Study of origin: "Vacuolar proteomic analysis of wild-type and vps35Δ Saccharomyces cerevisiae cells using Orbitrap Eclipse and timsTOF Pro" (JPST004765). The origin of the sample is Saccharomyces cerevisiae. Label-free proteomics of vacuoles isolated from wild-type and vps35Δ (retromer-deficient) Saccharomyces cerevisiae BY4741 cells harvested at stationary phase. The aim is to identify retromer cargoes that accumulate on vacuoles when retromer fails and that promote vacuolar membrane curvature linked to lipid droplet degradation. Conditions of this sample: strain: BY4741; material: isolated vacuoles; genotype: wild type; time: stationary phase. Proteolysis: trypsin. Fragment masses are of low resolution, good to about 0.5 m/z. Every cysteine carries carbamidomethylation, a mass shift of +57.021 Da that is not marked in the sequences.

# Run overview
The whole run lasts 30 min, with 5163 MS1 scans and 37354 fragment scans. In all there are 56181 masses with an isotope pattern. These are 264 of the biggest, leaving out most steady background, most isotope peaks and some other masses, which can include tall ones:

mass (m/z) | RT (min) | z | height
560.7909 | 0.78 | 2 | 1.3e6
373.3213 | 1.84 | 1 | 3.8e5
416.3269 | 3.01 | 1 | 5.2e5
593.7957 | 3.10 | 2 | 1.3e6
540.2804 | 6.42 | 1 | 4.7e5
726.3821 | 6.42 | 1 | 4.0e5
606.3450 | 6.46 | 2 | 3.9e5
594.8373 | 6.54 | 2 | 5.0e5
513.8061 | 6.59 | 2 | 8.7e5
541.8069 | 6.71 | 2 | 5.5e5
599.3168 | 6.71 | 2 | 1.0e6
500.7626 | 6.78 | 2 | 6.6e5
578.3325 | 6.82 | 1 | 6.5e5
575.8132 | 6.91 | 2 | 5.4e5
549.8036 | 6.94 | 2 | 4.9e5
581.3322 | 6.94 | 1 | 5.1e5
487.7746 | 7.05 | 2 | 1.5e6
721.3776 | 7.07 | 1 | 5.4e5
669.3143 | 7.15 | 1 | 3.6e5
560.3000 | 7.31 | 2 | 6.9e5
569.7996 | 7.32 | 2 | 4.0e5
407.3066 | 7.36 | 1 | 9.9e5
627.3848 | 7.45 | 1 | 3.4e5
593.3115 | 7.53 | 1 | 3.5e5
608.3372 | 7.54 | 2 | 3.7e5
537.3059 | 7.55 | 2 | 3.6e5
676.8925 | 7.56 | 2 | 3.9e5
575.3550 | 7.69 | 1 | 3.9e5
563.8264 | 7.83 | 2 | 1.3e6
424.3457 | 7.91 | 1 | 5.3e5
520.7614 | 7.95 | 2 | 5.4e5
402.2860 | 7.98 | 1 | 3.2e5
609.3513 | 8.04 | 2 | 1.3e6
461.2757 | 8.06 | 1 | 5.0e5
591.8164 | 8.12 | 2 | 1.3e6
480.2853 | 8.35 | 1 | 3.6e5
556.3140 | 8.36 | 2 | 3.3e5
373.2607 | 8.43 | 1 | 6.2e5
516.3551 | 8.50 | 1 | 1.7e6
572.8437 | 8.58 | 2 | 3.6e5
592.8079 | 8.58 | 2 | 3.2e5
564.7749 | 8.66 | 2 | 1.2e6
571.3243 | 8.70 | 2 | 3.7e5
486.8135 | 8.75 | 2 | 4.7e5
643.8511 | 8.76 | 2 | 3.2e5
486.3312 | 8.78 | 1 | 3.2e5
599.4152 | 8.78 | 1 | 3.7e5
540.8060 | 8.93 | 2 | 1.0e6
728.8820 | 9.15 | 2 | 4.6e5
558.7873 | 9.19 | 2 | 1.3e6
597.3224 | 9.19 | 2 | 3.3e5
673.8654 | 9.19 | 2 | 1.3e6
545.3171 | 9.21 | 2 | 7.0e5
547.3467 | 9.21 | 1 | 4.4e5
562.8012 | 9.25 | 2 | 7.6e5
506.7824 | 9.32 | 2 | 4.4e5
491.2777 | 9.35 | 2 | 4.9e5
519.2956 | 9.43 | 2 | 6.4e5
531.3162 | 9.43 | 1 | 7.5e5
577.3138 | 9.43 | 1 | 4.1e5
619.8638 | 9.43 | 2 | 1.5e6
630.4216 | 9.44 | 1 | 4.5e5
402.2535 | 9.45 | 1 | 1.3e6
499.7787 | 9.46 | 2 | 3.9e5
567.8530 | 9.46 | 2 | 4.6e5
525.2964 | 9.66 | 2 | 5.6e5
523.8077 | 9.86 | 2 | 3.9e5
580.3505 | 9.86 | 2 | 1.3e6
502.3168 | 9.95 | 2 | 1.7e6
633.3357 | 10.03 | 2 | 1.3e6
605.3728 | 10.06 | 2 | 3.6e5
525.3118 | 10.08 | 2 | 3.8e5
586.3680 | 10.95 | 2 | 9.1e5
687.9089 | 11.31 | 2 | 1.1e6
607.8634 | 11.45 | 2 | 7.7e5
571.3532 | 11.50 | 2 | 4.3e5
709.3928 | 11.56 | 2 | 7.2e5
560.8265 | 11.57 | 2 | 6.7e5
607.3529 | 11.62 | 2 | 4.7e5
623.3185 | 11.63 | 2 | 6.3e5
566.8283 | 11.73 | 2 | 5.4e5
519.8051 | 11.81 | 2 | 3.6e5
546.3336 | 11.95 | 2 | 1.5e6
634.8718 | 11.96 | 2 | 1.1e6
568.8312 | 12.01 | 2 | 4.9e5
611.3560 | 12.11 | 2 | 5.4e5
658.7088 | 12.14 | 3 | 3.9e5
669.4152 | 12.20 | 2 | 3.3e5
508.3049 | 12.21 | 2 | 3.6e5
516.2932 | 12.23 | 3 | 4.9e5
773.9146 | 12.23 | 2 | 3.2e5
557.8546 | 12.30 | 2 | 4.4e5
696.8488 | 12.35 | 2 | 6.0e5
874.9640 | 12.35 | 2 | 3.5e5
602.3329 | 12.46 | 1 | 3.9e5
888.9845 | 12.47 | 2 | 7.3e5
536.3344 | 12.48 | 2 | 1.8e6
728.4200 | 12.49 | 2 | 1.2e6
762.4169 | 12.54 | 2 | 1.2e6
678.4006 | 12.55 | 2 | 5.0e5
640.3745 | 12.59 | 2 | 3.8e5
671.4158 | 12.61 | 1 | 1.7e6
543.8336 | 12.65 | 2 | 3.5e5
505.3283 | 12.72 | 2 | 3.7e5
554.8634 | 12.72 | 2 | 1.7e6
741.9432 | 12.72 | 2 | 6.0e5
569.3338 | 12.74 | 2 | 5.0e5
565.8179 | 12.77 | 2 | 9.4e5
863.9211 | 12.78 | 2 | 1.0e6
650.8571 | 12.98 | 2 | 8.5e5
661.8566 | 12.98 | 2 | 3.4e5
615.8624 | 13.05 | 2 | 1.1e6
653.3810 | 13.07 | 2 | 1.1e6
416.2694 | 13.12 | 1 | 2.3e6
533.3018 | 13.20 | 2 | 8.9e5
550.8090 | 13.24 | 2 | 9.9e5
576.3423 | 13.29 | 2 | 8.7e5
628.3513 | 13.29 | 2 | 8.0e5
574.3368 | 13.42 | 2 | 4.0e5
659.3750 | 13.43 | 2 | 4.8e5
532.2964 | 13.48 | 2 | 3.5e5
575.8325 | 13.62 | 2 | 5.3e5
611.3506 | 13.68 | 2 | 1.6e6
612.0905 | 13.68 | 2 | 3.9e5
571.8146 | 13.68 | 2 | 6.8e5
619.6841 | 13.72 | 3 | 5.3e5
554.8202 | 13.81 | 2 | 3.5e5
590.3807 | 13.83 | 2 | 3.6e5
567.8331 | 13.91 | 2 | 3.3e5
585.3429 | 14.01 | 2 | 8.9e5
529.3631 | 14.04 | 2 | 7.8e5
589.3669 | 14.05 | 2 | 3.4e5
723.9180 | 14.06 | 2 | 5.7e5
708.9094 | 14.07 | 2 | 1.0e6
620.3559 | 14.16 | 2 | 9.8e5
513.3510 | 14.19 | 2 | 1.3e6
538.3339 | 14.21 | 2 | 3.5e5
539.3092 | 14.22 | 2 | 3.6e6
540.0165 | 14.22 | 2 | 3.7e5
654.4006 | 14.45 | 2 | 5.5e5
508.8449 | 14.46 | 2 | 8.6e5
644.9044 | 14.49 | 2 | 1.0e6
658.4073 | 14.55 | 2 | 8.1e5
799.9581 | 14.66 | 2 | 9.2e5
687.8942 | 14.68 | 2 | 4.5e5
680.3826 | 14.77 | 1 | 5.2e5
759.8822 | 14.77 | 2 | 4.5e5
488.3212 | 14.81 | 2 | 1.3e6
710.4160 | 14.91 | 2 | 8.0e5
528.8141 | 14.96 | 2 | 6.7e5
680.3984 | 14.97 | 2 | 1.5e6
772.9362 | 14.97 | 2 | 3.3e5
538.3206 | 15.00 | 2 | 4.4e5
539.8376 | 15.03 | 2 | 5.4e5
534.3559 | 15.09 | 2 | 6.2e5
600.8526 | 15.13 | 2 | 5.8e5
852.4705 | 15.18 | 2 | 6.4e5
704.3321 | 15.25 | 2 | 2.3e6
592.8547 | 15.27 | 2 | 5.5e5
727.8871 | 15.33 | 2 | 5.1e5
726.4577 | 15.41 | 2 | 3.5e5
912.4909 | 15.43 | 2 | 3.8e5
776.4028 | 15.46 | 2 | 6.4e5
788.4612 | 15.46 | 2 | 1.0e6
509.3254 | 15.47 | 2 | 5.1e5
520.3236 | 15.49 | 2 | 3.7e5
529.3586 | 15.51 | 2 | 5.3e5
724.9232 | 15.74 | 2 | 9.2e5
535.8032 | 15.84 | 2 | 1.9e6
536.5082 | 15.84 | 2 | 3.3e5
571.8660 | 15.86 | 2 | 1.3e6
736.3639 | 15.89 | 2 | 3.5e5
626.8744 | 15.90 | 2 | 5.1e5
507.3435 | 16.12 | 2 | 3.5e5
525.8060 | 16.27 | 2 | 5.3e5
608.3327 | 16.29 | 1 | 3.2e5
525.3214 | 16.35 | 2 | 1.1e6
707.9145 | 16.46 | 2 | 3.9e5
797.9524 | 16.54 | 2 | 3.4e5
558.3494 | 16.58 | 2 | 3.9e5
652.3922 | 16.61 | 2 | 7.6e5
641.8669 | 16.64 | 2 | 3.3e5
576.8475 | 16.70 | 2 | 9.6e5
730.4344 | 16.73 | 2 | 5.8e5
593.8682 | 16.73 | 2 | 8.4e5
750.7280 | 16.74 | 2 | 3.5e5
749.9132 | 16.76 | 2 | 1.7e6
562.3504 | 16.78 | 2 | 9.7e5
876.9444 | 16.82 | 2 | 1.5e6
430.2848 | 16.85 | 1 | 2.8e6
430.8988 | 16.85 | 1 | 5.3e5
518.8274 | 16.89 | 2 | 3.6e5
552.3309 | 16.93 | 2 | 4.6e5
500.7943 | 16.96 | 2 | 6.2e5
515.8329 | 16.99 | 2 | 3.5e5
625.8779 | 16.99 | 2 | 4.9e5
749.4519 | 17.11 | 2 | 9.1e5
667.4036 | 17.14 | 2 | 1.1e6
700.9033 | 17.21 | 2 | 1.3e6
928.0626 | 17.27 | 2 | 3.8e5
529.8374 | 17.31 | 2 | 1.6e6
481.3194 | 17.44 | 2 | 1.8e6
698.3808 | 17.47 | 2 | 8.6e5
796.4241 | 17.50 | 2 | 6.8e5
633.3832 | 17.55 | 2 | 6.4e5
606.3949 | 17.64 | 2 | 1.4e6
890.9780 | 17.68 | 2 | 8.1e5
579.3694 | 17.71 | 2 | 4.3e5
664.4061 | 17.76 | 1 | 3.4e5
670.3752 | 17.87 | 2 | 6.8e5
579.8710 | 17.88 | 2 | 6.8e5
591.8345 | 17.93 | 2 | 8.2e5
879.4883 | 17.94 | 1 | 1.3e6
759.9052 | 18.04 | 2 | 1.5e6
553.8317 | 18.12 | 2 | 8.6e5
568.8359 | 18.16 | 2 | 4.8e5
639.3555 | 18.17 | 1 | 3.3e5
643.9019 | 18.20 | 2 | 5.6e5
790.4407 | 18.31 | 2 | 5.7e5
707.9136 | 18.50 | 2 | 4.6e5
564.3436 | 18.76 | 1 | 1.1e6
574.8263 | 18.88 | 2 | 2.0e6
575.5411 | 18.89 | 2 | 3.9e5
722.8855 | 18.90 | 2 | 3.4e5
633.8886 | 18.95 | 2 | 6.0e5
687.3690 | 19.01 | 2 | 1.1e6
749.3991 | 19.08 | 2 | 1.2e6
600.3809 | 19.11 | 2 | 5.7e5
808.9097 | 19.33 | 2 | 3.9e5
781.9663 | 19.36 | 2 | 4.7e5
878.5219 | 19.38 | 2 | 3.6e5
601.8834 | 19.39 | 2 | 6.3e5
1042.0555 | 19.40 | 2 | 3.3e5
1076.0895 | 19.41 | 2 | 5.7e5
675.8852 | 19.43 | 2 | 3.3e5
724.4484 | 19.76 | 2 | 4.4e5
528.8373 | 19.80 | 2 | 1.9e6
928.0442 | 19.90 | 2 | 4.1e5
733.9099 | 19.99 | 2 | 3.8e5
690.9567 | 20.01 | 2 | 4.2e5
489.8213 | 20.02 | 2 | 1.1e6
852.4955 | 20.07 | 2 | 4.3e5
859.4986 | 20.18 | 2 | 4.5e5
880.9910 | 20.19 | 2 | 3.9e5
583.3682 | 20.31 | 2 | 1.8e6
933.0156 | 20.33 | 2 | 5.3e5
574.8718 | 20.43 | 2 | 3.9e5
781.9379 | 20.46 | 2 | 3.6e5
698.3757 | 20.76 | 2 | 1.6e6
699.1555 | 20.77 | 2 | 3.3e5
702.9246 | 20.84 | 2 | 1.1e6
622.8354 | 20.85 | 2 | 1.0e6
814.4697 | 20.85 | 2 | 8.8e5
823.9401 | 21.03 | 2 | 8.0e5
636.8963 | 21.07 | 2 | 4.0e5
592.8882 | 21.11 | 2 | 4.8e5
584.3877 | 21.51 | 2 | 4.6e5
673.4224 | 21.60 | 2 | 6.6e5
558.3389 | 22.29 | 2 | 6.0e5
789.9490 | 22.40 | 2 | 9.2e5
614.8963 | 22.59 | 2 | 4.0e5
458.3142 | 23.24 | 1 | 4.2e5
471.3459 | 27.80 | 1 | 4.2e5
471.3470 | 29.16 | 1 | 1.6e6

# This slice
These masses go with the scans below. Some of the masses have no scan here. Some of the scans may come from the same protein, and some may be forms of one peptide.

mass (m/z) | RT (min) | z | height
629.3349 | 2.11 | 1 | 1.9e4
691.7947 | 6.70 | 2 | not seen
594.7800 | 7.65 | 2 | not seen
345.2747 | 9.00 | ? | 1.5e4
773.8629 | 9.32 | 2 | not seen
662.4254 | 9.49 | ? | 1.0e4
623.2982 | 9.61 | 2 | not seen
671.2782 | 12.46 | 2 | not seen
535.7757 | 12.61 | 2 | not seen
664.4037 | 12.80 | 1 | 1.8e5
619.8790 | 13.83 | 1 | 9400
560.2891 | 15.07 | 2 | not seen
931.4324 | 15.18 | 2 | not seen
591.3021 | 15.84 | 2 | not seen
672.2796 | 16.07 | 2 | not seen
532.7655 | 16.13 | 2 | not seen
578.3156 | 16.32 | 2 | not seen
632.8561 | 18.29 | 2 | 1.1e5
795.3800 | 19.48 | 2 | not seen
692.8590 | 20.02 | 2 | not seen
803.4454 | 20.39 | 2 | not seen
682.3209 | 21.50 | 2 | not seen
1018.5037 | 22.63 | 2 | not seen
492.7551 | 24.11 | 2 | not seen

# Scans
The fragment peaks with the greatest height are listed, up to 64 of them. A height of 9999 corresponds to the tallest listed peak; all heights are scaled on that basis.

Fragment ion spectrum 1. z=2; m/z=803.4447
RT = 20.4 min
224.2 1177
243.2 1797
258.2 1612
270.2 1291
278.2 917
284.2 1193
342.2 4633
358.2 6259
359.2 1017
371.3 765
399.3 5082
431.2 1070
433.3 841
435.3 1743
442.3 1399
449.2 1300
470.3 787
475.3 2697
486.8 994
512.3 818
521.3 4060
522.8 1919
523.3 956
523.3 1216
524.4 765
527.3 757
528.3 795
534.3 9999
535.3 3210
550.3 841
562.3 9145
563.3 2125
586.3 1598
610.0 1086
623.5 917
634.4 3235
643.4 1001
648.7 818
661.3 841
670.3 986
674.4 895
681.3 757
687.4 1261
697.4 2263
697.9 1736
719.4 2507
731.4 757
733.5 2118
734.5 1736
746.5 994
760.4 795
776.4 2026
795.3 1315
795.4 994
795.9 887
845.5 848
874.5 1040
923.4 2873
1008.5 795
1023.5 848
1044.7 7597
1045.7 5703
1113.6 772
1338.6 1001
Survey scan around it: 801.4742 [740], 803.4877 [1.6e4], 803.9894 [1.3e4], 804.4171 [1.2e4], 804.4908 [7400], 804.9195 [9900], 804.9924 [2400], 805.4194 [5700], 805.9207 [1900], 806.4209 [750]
Peptide: VIEGYPTIVLYPGGK (0.99)
From: Protein disulfide-isomerase (PDI1, P17967)
Matched peaks:
243.2 y3-H2O
342.2 b3
358.2 y4
359.2 y4 iso1
371.3 a4
399.3 b4
521.3 y5
522.8 y10++
534.3 a5
562.3 b5
563.3 b5 iso1
634.4 y6
697.4 y13++
733.5 y7
760.4 b7
845.5 a8
1044.7 y10
1045.7 y10 iso1

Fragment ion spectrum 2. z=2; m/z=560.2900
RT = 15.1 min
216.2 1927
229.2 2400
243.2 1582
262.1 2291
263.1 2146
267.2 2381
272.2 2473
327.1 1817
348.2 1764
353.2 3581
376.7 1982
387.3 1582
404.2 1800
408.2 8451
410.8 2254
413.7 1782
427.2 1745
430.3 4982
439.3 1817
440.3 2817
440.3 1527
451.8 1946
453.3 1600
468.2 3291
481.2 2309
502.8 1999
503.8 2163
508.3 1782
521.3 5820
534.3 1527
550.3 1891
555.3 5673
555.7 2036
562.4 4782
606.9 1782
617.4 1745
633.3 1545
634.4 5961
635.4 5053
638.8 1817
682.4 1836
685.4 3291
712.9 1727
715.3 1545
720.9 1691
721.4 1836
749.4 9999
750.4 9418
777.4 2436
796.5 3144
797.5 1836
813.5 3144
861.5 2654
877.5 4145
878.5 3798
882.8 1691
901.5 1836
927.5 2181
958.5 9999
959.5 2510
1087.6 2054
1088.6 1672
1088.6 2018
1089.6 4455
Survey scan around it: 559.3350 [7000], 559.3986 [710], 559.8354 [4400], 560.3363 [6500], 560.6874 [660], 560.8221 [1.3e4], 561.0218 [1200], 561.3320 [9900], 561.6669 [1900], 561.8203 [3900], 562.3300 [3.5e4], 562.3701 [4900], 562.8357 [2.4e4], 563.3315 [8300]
Peptide: EIQDLLM[Oxidation]NK (0.98)
From: Protein transport protein DSL1 (DSL1, P53847)
Matched peaks:
243.2 b2
353.2 b3-H2O
408.2 y3
439.3 y7++
468.2 b4-H2O
521.3 y4
617.4 y5-NH3
634.4 y5
749.4 y6
877.5 y7

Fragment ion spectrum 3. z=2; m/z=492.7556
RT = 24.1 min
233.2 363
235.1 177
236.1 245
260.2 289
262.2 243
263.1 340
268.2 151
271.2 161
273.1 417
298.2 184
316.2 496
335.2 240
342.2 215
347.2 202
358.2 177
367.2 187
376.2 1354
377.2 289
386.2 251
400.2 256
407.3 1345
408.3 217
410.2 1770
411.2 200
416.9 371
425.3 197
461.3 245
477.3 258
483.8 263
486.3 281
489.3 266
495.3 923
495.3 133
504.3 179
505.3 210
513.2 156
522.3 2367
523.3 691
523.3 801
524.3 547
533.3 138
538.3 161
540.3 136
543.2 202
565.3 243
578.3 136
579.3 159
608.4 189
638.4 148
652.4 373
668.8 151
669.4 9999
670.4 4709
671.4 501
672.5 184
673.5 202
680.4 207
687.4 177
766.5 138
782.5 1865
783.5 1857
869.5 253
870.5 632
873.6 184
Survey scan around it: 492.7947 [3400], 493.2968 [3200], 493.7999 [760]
Peptide: DSLFDFIK (0.99)
From: Protein disulfide-isomerase (PDI1, P17967)
Matched peaks:
260.2 y2
316.2 b3
335.2 y5++
407.3 y3
408.3 y3 iso1
483.8 precursor-H2O++
505.3 y4-NH3
522.3 y4
523.3 y4 iso1
652.4 y5-NH3
669.4 y5
670.4 y5 iso1
782.5 y6
869.5 y7

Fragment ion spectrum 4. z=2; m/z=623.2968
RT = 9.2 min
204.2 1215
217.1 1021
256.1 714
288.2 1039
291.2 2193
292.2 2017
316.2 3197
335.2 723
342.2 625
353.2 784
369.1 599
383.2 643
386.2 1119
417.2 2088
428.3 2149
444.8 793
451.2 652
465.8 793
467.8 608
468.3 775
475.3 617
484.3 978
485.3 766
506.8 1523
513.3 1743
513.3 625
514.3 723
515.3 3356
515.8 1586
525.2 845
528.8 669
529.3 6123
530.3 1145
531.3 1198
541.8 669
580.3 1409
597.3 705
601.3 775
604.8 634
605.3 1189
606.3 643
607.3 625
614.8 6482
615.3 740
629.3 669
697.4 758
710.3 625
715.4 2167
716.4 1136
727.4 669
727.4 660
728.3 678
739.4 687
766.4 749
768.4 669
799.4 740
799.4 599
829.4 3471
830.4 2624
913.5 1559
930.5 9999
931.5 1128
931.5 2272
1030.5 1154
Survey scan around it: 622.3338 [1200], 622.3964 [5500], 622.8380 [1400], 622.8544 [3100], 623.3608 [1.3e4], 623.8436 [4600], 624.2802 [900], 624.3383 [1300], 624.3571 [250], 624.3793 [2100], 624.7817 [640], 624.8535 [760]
Peptide: SEVTNWTHSGK (0.99)
From: Protein transport protein DSL1 (DSL1, P53847)
Matched peaks:
204.2 y2
217.1 b2
288.2 a3
291.2 y3
316.2 b3
417.2 b4
428.3 y4
465.8 y8++
513.3 b5-H2O
515.3 y9++
529.3 y5
530.3 y5 iso1
531.3 b5
697.4 y6-H2O
715.4 y6
716.4 y6 iso1
829.4 y7
913.5 y8-NH3
930.5 y8
931.5 y8 iso1

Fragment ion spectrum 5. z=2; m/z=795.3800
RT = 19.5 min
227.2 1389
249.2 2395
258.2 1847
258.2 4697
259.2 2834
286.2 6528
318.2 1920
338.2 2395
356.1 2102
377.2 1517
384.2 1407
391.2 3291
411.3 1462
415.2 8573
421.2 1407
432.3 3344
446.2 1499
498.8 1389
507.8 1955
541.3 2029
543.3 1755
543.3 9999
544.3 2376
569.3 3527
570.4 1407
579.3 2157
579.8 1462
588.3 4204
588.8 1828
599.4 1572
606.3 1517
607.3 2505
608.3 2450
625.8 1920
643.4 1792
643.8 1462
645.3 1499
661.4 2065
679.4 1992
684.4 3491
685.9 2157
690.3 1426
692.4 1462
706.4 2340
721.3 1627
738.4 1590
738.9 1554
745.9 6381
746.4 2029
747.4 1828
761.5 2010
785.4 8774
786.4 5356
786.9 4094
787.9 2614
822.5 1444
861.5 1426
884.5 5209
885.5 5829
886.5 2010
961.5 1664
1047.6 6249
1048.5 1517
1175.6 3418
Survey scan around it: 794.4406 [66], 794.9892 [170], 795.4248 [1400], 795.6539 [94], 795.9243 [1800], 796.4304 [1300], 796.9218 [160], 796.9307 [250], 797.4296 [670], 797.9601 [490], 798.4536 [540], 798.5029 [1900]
Peptide: VWEQYVTDTLQHA (0.99)
From: Aminopeptidase 2, mitochondrial (APE2, P32454)
Matched peaks:
227.2 y2
258.2 a2
286.2 b2
338.2 y3-NH3
415.2 b3
543.3 b4
544.3 b4 iso1
569.3 y5
570.4 y5 iso1
588.3 y10++
684.4 y6
706.4 b5
745.9 y12++
785.4 y7
884.5 y8
1047.6 y9
1048.5 y9 iso1
1175.6 y10

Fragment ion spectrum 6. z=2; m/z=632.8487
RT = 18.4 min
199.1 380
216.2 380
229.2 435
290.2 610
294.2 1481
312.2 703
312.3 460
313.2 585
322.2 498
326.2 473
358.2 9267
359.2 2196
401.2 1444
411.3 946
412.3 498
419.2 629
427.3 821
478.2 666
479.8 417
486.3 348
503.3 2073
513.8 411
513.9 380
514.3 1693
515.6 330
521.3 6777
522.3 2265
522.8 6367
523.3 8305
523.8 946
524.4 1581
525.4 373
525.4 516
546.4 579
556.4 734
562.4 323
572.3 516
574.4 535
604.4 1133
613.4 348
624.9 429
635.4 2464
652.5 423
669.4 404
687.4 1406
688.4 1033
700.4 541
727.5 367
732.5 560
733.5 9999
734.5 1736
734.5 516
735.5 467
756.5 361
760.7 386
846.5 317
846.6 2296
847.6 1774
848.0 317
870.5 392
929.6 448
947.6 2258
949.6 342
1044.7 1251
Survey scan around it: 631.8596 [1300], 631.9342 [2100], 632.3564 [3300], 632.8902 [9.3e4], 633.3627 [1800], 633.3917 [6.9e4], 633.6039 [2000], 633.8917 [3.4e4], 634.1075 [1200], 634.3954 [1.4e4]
Relative to scan 1, this peptide measures about 341.19 Da lighter. The peaks in common include that scan's y4, y5, y7, y10 and y10++. Moved by the same mass: scan 1's b7 to 419.2 (b4 here).
Peptide: GYPTIVLYPGGK (0.99)
From: Protein disulfide-isomerase (PDI1, P17967)
Matched peaks:
290.2 a3
358.2 y4
359.2 y4 iso1
401.2 b4-H2O
419.2 b4
503.3 y5-H2O
514.3 b5-H2O
521.3 y5
522.3 y5 iso1
522.8 y10++
604.4 y11++
613.4 b6-H2O
733.5 y7
734.5 y7 iso1
846.6 y8
929.6 y9-H2O
947.6 y9
1044.7 y10

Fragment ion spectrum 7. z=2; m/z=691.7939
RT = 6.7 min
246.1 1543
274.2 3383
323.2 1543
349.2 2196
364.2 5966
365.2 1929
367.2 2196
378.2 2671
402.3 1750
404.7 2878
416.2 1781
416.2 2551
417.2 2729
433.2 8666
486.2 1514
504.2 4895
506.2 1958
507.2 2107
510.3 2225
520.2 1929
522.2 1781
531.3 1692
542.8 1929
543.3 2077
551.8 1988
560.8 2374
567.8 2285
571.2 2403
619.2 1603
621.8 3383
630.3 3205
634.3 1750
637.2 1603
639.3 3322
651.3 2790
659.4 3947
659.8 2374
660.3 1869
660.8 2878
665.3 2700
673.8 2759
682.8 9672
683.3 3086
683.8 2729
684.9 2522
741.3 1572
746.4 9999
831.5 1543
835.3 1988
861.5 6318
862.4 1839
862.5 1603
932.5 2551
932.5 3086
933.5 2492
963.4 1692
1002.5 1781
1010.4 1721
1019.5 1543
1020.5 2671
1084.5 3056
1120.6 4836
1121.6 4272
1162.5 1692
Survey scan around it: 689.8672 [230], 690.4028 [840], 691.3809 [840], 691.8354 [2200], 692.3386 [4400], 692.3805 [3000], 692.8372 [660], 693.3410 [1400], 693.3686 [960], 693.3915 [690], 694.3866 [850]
Peptide: DM[Oxidation]TSADSQEQVR (0.99)
From: Protein transport protein DSL1 (DSL1, P53847)
Matched peaks:
274.2 y2
364.2 b3
365.2 b3 iso1
402.3 y3
433.2 b4-H2O
504.2 b5-H2O
510.3 y9++
522.2 b5
531.3 y4
560.8 y10++
619.2 b6-H2O
634.3 y11++
637.2 b6
659.4 y5
682.8 precursor-H2O++
746.4 y6
835.3 b8-NH3
861.5 y7
862.4 y7 iso1
932.5 y8
963.4 b9-H2O
1002.5 y9-NH3
1019.5 y9
1120.6 y10
1121.6 y10 iso1

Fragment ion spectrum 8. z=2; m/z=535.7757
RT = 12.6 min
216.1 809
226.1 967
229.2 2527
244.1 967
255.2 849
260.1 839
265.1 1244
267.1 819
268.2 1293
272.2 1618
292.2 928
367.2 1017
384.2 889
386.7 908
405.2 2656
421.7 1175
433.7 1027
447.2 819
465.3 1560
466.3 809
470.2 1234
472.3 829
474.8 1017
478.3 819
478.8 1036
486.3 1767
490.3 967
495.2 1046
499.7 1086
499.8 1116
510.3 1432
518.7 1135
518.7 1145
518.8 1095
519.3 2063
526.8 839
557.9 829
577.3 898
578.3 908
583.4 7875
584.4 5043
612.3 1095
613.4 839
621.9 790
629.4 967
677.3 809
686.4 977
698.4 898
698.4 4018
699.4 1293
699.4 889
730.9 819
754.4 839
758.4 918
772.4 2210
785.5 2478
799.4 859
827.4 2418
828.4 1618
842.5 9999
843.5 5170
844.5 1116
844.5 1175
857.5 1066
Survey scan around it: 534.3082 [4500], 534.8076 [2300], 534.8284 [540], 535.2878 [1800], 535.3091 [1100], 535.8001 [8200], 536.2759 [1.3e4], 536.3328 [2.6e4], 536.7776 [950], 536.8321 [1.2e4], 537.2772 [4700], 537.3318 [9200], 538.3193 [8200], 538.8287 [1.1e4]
Peptide: DIGSDPTLPR (0.99)
From: DNA-directed RNA polymerase II subunit RPB9 (RPB9, P27999)
Matched peaks:
229.2 b2
255.2 y2-NH3
268.2 b3-H2O
272.2 y2
292.2 y5++
470.2 b5-H2O
478.3 y9++
486.3 y4
526.8 precursor-H2O++
583.4 y5
686.4 b7
698.4 y6
699.4 y6 iso1
785.5 y7
799.4 b8
842.5 y8
843.5 y8 iso1

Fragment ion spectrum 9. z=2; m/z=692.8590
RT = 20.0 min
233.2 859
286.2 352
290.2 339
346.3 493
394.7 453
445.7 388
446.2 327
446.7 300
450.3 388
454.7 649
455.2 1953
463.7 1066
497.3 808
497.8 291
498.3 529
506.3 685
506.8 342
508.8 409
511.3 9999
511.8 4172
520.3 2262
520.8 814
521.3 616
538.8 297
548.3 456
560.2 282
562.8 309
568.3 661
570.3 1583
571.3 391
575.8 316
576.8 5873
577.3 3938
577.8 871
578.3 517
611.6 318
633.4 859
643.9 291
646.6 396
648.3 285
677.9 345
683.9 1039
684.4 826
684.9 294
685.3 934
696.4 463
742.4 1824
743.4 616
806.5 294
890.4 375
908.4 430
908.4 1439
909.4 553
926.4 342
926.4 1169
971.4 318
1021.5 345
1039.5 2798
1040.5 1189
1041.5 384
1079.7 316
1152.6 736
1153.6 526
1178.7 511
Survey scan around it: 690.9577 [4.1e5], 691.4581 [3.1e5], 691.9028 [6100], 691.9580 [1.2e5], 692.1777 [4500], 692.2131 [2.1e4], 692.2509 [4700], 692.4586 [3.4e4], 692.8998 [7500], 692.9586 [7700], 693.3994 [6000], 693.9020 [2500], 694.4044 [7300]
Peptide: HFEGVDGPSILIT (0.99)
From: Mannose-6-phosphate isomerase (PMI40, P29952)
Matched peaks:
233.2 y2
346.3 y3
463.7 b9++
511.3 b10-H2O++
520.3 b10++
570.3 b5
571.3 b5 iso1
576.8 b11++
633.4 b12++
683.9 precursor-H2O++
685.3 b6
742.4 b7
743.4 b7 iso1
908.4 b9-H2O
909.4 b9-H2O iso1
926.4 b9
1021.5 b10-H2O
1039.5 b10
1040.5 b10 iso1
1152.6 b11
1153.6 b11 iso1

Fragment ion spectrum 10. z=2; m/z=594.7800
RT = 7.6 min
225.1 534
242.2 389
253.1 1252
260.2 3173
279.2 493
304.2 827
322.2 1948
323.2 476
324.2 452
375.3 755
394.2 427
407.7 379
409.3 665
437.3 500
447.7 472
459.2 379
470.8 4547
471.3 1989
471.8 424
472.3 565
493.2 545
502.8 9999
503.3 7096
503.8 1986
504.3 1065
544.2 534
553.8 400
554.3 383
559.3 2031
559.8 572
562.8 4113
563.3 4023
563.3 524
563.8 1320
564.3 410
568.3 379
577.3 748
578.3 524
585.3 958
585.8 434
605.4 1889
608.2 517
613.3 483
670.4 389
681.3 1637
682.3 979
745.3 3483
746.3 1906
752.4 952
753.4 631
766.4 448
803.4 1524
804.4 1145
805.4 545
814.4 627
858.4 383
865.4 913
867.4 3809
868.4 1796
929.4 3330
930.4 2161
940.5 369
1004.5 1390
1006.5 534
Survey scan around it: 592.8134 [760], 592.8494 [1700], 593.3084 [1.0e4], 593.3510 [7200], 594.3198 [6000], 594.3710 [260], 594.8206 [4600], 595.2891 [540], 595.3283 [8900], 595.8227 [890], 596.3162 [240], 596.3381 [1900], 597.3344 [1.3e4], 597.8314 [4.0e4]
Peptide: AIHDM[Oxidation]TEDLK (0.99)
From: Protein disulfide-isomerase (PDI1, P17967)
Matched peaks:
242.2 y2-H2O
260.2 y2
304.2 b3-H2O
322.2 b3
375.3 y3
409.3 a4
437.3 b4
502.8 y8++
504.3 y4
559.3 y9++
585.8 precursor-H2O++
605.4 y5
752.4 y6
814.4 b7
867.4 y7
868.4 y7 iso1
929.4 b8
930.4 b8 iso1
1004.5 y8

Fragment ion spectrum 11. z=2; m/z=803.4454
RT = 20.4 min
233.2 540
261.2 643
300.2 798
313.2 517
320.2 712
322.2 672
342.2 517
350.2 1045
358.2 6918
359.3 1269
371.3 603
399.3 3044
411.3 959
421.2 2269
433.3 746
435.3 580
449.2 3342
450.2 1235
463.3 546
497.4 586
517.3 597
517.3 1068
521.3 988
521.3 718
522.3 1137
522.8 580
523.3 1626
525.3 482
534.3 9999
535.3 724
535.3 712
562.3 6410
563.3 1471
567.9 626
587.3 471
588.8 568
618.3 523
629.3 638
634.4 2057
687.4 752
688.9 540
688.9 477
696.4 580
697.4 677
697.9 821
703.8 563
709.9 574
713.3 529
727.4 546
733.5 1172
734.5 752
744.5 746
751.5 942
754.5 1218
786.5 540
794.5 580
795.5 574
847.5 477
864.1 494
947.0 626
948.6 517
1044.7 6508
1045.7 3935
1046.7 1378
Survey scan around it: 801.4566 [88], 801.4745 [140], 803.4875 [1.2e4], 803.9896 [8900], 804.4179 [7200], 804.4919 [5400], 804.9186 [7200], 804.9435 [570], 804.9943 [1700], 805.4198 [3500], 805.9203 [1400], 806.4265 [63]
The same precursor as scan 1 and at about the same time. The peaks in common include scan 1's b5, y4, y5, y6, y7, y10, y10++ and y13++.
Peptide: VIEGYPTIVLYPGGK (0.99)
From: Protein disulfide-isomerase (PDI1, P17967)
Matched peaks:
261.2 y3
342.2 b3
358.2 y4
359.3 y4 iso1
371.3 a4
399.3 b4
521.3 y5
522.8 y10++
534.3 a5
562.3 b5
563.3 b5 iso1
634.4 y6
697.4 y13++
733.5 y7
794.5 precursor-H2O++
1044.7 y10
1045.7 y10 iso1

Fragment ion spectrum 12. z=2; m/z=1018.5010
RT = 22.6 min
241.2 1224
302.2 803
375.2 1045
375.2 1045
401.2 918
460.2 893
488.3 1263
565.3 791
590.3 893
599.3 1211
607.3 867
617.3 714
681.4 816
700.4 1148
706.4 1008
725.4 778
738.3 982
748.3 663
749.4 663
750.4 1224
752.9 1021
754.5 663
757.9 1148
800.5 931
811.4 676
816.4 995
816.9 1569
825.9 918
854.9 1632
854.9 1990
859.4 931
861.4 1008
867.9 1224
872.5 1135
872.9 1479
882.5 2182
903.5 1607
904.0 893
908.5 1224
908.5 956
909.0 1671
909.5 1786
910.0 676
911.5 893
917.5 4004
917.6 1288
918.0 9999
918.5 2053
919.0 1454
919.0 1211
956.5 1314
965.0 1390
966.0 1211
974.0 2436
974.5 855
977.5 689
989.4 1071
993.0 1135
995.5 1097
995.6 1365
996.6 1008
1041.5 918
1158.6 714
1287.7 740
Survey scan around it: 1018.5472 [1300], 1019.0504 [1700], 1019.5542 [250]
Peptide: LATDSFNEYIQSHDLVLA (0.99)
From: Protein disulfide-isomerase (PDI1, P17967)
Matched peaks:
302.2 y3
401.2 b4
460.2 a5
488.3 b5
607.3 a6
617.3 b6-H2O
749.4 b7
754.5 y7
811.4 b14++
861.4 b8-NH3
882.5 y8
917.5 b16++ or y16-H2O++
977.5 y9-H2O
995.6 y9
996.6 y9 iso1
1041.5 b9
1158.6 y10
1287.7 y11

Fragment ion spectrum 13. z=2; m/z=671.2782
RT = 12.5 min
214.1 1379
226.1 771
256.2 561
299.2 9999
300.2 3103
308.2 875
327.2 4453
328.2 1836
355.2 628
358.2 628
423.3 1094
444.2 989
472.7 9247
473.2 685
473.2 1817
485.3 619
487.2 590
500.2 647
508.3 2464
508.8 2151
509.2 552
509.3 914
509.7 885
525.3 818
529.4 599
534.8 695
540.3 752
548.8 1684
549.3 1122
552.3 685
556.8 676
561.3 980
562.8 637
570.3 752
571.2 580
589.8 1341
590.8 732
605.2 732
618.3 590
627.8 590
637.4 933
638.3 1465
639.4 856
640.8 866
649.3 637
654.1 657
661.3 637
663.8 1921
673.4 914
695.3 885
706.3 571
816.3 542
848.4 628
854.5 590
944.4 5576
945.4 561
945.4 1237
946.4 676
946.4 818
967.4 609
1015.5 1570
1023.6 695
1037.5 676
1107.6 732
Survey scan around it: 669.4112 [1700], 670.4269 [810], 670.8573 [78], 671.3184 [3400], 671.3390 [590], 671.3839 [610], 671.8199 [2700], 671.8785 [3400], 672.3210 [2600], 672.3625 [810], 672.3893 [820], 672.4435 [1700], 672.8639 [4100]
Peptide: YYAPWCGHCK (0.99)
From: Protein disulfide-isomerase (PDI1, P17967)
Matched peaks:
299.2 a2
327.2 b2
444.2 y3
472.7 y7++
508.3 y8++
589.8 y9++
661.3 y5
944.4 y7
945.4 y7 iso1
1015.5 y8

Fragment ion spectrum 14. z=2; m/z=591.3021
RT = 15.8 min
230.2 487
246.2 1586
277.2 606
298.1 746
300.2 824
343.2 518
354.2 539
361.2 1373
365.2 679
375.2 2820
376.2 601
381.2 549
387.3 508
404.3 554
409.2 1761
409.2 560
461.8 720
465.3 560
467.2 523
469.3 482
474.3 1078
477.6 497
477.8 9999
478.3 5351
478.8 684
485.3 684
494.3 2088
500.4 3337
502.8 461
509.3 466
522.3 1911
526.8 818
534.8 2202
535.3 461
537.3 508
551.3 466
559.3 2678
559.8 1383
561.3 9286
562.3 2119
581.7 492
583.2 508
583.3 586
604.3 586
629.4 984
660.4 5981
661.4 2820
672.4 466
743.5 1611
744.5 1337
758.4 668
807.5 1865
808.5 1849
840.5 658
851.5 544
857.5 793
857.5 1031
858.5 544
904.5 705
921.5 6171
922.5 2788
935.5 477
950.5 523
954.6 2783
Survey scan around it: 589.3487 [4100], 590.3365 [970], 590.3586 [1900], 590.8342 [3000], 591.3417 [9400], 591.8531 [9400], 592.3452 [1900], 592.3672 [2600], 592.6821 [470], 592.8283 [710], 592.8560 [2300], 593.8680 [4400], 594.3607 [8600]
Peptide: LM[Oxidation]NFVSIDAR (0.99)
From: Protein disulfide-isomerase (PDI1, P17967)
Matched peaks:
246.2 y2
343.2 y3-H2O
361.2 y3
375.2 b3
376.2 b3 iso1
404.3 y7++
474.3 y4
494.3 a4
522.3 b4
534.8 y9++
561.3 y5
562.3 y5 iso1
604.3 b5-NH3
660.4 y6
661.4 y6 iso1
807.5 y7
904.5 y8-NH3
921.5 y8
922.5 y8 iso1

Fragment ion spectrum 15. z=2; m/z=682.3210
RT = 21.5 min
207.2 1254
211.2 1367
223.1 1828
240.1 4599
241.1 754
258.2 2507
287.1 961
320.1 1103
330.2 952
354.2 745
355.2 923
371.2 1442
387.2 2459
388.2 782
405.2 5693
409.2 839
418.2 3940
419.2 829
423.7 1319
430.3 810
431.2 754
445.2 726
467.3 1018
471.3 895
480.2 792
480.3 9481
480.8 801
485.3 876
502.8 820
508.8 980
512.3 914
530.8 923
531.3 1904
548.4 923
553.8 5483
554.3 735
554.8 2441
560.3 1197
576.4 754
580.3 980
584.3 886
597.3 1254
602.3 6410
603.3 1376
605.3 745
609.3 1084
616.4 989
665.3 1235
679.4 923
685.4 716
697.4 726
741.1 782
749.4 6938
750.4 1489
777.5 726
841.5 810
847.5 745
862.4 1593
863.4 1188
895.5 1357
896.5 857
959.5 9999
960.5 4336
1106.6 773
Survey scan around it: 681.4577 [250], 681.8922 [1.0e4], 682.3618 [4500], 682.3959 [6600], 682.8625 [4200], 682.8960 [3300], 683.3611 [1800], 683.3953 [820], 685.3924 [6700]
Peptide: EQFPLFAIHDM[Oxidation] (0.99)
From: Protein disulfide-isomerase (PDI1, P17967)
Matched peaks:
240.1 b2-H2O
258.2 b2
387.2 b3-H2O
405.2 b3
418.2 y3
419.2 y3 iso1
480.3 y8++
485.3 b4-NH3
531.3 y4
553.8 y9++
584.3 y5-H2O
597.3 b5-H2O
602.3 y5
603.3 y5 iso1
749.4 y6
750.4 y6 iso1
862.4 y7
959.5 y8
960.5 y8 iso1
1106.6 y9

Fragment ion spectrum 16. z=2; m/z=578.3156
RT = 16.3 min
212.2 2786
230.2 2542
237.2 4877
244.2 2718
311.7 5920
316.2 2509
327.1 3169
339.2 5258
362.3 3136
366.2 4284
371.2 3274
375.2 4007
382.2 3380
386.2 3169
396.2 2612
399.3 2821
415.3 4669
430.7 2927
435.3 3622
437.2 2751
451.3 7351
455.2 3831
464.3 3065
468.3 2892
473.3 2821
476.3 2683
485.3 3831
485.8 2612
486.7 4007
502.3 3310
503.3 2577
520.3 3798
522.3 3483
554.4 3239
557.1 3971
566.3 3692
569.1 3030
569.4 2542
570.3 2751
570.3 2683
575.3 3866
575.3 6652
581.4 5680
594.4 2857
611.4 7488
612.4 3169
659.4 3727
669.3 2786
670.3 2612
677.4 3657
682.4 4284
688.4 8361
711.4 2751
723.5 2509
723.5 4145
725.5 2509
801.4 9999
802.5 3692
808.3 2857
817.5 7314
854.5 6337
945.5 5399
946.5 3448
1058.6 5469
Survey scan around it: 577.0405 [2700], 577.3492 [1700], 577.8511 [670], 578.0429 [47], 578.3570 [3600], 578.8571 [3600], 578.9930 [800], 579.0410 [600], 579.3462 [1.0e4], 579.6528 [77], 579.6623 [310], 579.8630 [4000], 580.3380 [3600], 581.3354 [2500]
Peptide: PLQEIADELK (0.99)
From: Mannose-6-phosphate isomerase (PMI40, P29952)
Matched peaks:
339.2 b3
451.3 b4-NH3
468.3 b4
473.3 y8++
569.1 precursor-H2O++
575.3 y5
581.4 b5
688.4 y6
817.5 y7
945.5 y8
946.5 y8 iso1
1058.6 y9

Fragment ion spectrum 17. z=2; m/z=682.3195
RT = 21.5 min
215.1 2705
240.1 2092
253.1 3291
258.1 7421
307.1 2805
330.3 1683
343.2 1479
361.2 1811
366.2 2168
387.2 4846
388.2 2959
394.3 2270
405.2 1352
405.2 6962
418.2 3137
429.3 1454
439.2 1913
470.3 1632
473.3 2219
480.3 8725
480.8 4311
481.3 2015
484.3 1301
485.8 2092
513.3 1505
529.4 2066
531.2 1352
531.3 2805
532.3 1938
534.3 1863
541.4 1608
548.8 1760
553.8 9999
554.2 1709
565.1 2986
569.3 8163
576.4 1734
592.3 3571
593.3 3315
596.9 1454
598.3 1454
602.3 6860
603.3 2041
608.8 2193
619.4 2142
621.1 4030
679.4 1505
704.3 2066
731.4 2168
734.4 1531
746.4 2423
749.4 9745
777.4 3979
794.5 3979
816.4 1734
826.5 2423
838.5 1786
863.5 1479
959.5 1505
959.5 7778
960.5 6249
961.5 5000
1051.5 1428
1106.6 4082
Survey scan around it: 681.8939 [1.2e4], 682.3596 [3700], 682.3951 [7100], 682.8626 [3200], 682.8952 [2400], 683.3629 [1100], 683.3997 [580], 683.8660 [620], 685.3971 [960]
Same precursor as scan 15 and at about the same time. The peaks in common include that scan's y3, y4, y5, y6, y8, y8++, y9 and y9++.
Peptide: EQFPLFAIHDM[Oxidation] (0.99)
From: Protein disulfide-isomerase (PDI1, P17967)
Matched peaks:
240.1 b2-H2O
258.1 b2
387.2 b3-H2O
405.2 b3
418.2 y3
480.3 y8++
484.3 b4-H2O
531.3 y4
553.8 y9++
598.3 b5-NH3
602.3 y5
603.3 y5 iso1
731.4 y6-H2O
734.4 a6
749.4 y6
816.4 b7-NH3
959.5 y8
1106.6 y9

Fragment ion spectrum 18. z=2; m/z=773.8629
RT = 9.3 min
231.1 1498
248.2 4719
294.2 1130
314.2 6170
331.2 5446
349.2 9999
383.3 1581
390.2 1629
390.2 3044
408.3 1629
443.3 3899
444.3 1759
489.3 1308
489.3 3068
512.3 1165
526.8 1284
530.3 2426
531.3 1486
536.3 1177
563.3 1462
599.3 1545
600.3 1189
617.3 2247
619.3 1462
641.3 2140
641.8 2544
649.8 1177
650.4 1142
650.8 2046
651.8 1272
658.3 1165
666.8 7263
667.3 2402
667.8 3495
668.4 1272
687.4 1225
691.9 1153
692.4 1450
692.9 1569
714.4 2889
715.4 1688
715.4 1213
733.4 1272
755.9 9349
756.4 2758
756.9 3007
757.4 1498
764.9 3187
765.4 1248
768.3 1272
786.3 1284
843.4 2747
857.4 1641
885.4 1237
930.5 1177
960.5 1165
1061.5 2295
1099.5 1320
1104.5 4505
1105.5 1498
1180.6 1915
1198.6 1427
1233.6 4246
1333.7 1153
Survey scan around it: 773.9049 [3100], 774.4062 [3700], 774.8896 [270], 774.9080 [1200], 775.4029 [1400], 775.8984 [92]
Peptide: TIVESSSEHEVTTQ (0.99)
From: GPI transamidase component GAA1 (GAA1, P39012)
Matched peaks:
231.1 y2-NH3
248.2 y2
314.2 b3
331.2 y3-H2O
349.2 y3
443.3 b4
512.3 b5-H2O
530.3 b5
599.3 b6-H2O
617.3 b6
650.4 b12++
666.8 y12++
714.4 y6
715.4 y6 iso1
764.9 precursor-H2O++
843.4 y7
930.5 y8
1099.5 b10
1104.5 y10
1105.5 y10 iso1
1180.6 b11-H2O
1198.6 b11
1233.6 y11

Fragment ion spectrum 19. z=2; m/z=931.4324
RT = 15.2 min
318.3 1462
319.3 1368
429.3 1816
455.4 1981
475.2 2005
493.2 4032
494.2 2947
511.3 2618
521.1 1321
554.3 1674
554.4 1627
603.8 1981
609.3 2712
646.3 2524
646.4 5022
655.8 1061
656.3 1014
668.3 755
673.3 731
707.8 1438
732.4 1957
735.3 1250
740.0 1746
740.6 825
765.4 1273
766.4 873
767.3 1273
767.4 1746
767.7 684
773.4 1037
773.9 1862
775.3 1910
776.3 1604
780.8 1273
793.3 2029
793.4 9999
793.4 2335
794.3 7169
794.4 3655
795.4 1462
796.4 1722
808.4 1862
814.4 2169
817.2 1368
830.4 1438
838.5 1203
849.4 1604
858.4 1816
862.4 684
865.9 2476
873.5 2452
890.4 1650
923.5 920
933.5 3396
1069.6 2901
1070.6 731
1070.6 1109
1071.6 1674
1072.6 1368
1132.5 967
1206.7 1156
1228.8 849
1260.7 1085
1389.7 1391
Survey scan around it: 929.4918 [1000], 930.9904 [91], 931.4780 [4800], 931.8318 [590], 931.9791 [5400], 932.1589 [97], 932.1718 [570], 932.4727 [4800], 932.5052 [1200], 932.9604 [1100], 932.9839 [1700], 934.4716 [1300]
Peptide: SFEEYHPPNDESLLGK (0.99)
From: Dolichyl-diphosphooligosaccharide--protein glycosyltransferase subunit 1 (OST1, P41543)
Matched peaks:
475.2 b4-H2O
493.2 b4
603.8 y11++
646.4 y6
656.3 b5
673.3 b11++
765.4 a6
775.3 b6-H2O
793.4 b6
814.4 y14++
858.4 y8-NH3 or b15++
862.4 a7
890.4 b7
1069.6 y10
1070.6 y10 iso1
1206.7 y11

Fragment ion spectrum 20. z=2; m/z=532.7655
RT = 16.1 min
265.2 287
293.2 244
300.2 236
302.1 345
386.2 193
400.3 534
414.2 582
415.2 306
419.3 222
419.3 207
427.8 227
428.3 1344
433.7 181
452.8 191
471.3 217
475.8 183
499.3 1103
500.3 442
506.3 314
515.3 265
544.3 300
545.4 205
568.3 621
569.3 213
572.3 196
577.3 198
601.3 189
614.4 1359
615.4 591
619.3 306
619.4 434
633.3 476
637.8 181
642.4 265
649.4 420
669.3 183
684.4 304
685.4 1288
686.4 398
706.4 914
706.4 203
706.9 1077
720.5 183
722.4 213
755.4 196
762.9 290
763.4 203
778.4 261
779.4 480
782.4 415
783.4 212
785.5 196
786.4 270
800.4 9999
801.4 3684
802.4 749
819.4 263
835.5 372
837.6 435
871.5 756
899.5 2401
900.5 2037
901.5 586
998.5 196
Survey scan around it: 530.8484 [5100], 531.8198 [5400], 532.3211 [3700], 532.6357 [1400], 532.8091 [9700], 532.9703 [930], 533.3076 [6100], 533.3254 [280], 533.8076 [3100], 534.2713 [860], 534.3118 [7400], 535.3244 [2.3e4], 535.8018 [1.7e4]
Peptide: KADIADADVF (0.99)
From: Protein disulfide-isomerase (PDI1, P17967)
Matched peaks:
265.2 y2
400.3 a4
428.3 b4
499.3 b5
500.3 b5 iso1
614.4 b6
615.4 b6 iso1
619.4 y6-H2O
685.4 b7
686.4 b7 iso1
782.4 b8-H2O
800.4 b8
801.4 b8 iso1
871.5 a9
899.5 b9

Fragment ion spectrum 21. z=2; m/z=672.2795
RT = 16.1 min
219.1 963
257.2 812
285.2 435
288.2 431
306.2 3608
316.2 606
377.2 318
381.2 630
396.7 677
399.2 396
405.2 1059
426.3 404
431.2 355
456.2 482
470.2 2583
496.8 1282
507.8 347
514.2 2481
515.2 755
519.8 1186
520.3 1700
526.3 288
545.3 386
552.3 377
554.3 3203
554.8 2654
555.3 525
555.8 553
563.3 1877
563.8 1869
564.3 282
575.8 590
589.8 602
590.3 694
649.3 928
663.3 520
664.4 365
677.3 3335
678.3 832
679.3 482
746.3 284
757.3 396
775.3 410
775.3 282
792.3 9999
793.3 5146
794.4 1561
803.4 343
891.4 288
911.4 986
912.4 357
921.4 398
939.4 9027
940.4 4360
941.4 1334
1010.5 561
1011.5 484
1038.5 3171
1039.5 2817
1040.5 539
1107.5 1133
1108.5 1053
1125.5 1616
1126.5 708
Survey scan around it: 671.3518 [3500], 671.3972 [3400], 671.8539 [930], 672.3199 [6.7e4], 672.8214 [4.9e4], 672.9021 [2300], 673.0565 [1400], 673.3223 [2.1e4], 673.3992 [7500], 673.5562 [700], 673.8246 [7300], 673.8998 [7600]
Peptide: HFNDYDFVSAE (0.99)
From: Protein disulfide-isomerase (PDI1, P17967)
Matched peaks:
219.1 y2
257.2 a2
285.2 b2
288.2 y3-H2O
306.2 y3
381.2 b3-H2O
399.2 b3
405.2 y4
470.2 b7++
514.2 b4
515.2 b4 iso1
519.8 b8++
552.3 y5
563.3 b9++
649.3 y6-H2O or a5
663.3 precursor-H2O++
677.3 b5
678.3 b5 iso1
775.3 b6-NH3
792.3 b6
793.3 b6 iso1
911.4 a7
921.4 b7-H2O
939.4 b7
940.4 b7 iso1
1010.5 a8
1038.5 b8
1107.5 b9-H2O
1125.5 b9
1126.5 b9 iso1

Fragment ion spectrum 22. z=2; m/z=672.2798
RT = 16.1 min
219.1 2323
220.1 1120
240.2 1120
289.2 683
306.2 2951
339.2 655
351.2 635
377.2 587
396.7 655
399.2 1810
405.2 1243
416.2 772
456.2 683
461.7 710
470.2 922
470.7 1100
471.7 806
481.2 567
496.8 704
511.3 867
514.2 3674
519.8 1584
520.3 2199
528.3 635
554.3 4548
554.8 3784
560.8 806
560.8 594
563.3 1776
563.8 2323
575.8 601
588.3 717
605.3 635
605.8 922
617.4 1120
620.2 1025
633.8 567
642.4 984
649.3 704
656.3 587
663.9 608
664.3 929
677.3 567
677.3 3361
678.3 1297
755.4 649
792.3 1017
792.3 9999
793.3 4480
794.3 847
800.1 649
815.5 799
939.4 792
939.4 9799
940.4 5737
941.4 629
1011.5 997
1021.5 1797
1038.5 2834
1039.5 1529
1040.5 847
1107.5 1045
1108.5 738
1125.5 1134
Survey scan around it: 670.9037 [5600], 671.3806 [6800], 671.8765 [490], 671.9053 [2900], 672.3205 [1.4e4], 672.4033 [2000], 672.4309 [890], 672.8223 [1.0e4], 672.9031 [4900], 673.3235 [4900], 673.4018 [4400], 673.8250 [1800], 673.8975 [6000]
The same precursor as scan 21 and at about the same time. Shared peaks include that scan's b7++, b8, b8++, b9, b9++, y2, y3 and y4.
Peptide: HFNDYDFVSAE (0.99)
From: Protein disulfide-isomerase (PDI1, P17967)
Matched peaks:
219.1 y2
289.2 y3-NH3
306.2 y3
339.2 b5++
396.7 b6++
399.2 b3
405.2 y4
470.2 b7++
514.2 b4
519.8 b8++
563.3 b9++
677.3 b5
678.3 b5 iso1
792.3 b6
793.3 b6 iso1
939.4 b7
940.4 b7 iso1
1021.5 b8-NH3
1038.5 b8
1039.5 b8 iso1
1107.5 b9-H2O
1125.5 b9

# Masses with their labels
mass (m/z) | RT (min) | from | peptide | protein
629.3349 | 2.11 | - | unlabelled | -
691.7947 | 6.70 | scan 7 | DM[Oxidation]TSADSQEQVR | DSL1
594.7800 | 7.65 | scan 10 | AIHDM[Oxidation]TEDLK | PDI1
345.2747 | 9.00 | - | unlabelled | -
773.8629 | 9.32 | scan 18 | TIVESSSEHEVTTQ | GAA1
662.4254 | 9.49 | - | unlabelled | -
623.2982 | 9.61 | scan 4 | SEVTNWTHSGK | DSL1
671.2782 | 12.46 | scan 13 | YYAPWCGHCK | PDI1
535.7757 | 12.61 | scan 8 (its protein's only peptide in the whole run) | DIGSDPTLPR | RPB9 (rests on one peptide)
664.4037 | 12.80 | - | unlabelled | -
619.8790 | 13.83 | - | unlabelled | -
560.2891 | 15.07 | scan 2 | EIQDLLM[Oxidation]NK | DSL1
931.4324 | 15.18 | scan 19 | SFEEYHPPNDESLLGK | OST1
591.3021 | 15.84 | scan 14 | LM[Oxidation]NFVSIDAR | PDI1
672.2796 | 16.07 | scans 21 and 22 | HFNDYDFVSAE | PDI1
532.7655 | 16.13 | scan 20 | KADIADADVF | PDI1
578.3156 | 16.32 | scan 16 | PLQEIADELK | PMI40
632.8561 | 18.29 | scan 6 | GYPTIVLYPGGK | PDI1
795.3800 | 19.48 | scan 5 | VWEQYVTDTLQHA | APE2
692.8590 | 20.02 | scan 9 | HFEGVDGPSILIT | PMI40
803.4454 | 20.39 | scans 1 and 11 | VIEGYPTIVLYPGGK | PDI1
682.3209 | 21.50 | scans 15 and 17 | EQFPLFAIHDM[Oxidation] | PDI1
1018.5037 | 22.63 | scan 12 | LATDSFNEYIQSHDLVLA | PDI1
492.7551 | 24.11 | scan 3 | DSLFDFIK | PDI1

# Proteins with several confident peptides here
- Scans 1, 3, 6, 10, 11, 12, 13, 14, 15, 17, 20, 21 and 22: 10 peptides of Protein disulfide-isomerase (PDI1, P17967). These scans cover residues 37-54, 184-194, 220-229, 287-296, 309-324, 401-410, 446-460 and 474-481 of its 522 residues.
- Scans 2, 4 and 7: 3 peptides of Protein transport protein DSL1 (DSL1, P53847). These scans cover residues 182-193 and 321-340 of its 754 residues.
- Scans 9 and 16: 2 peptides of Mannose-6-phosphate isomerase (PMI40, P29952). These scans cover residues 152-161 and 368-380 of its 429 residues.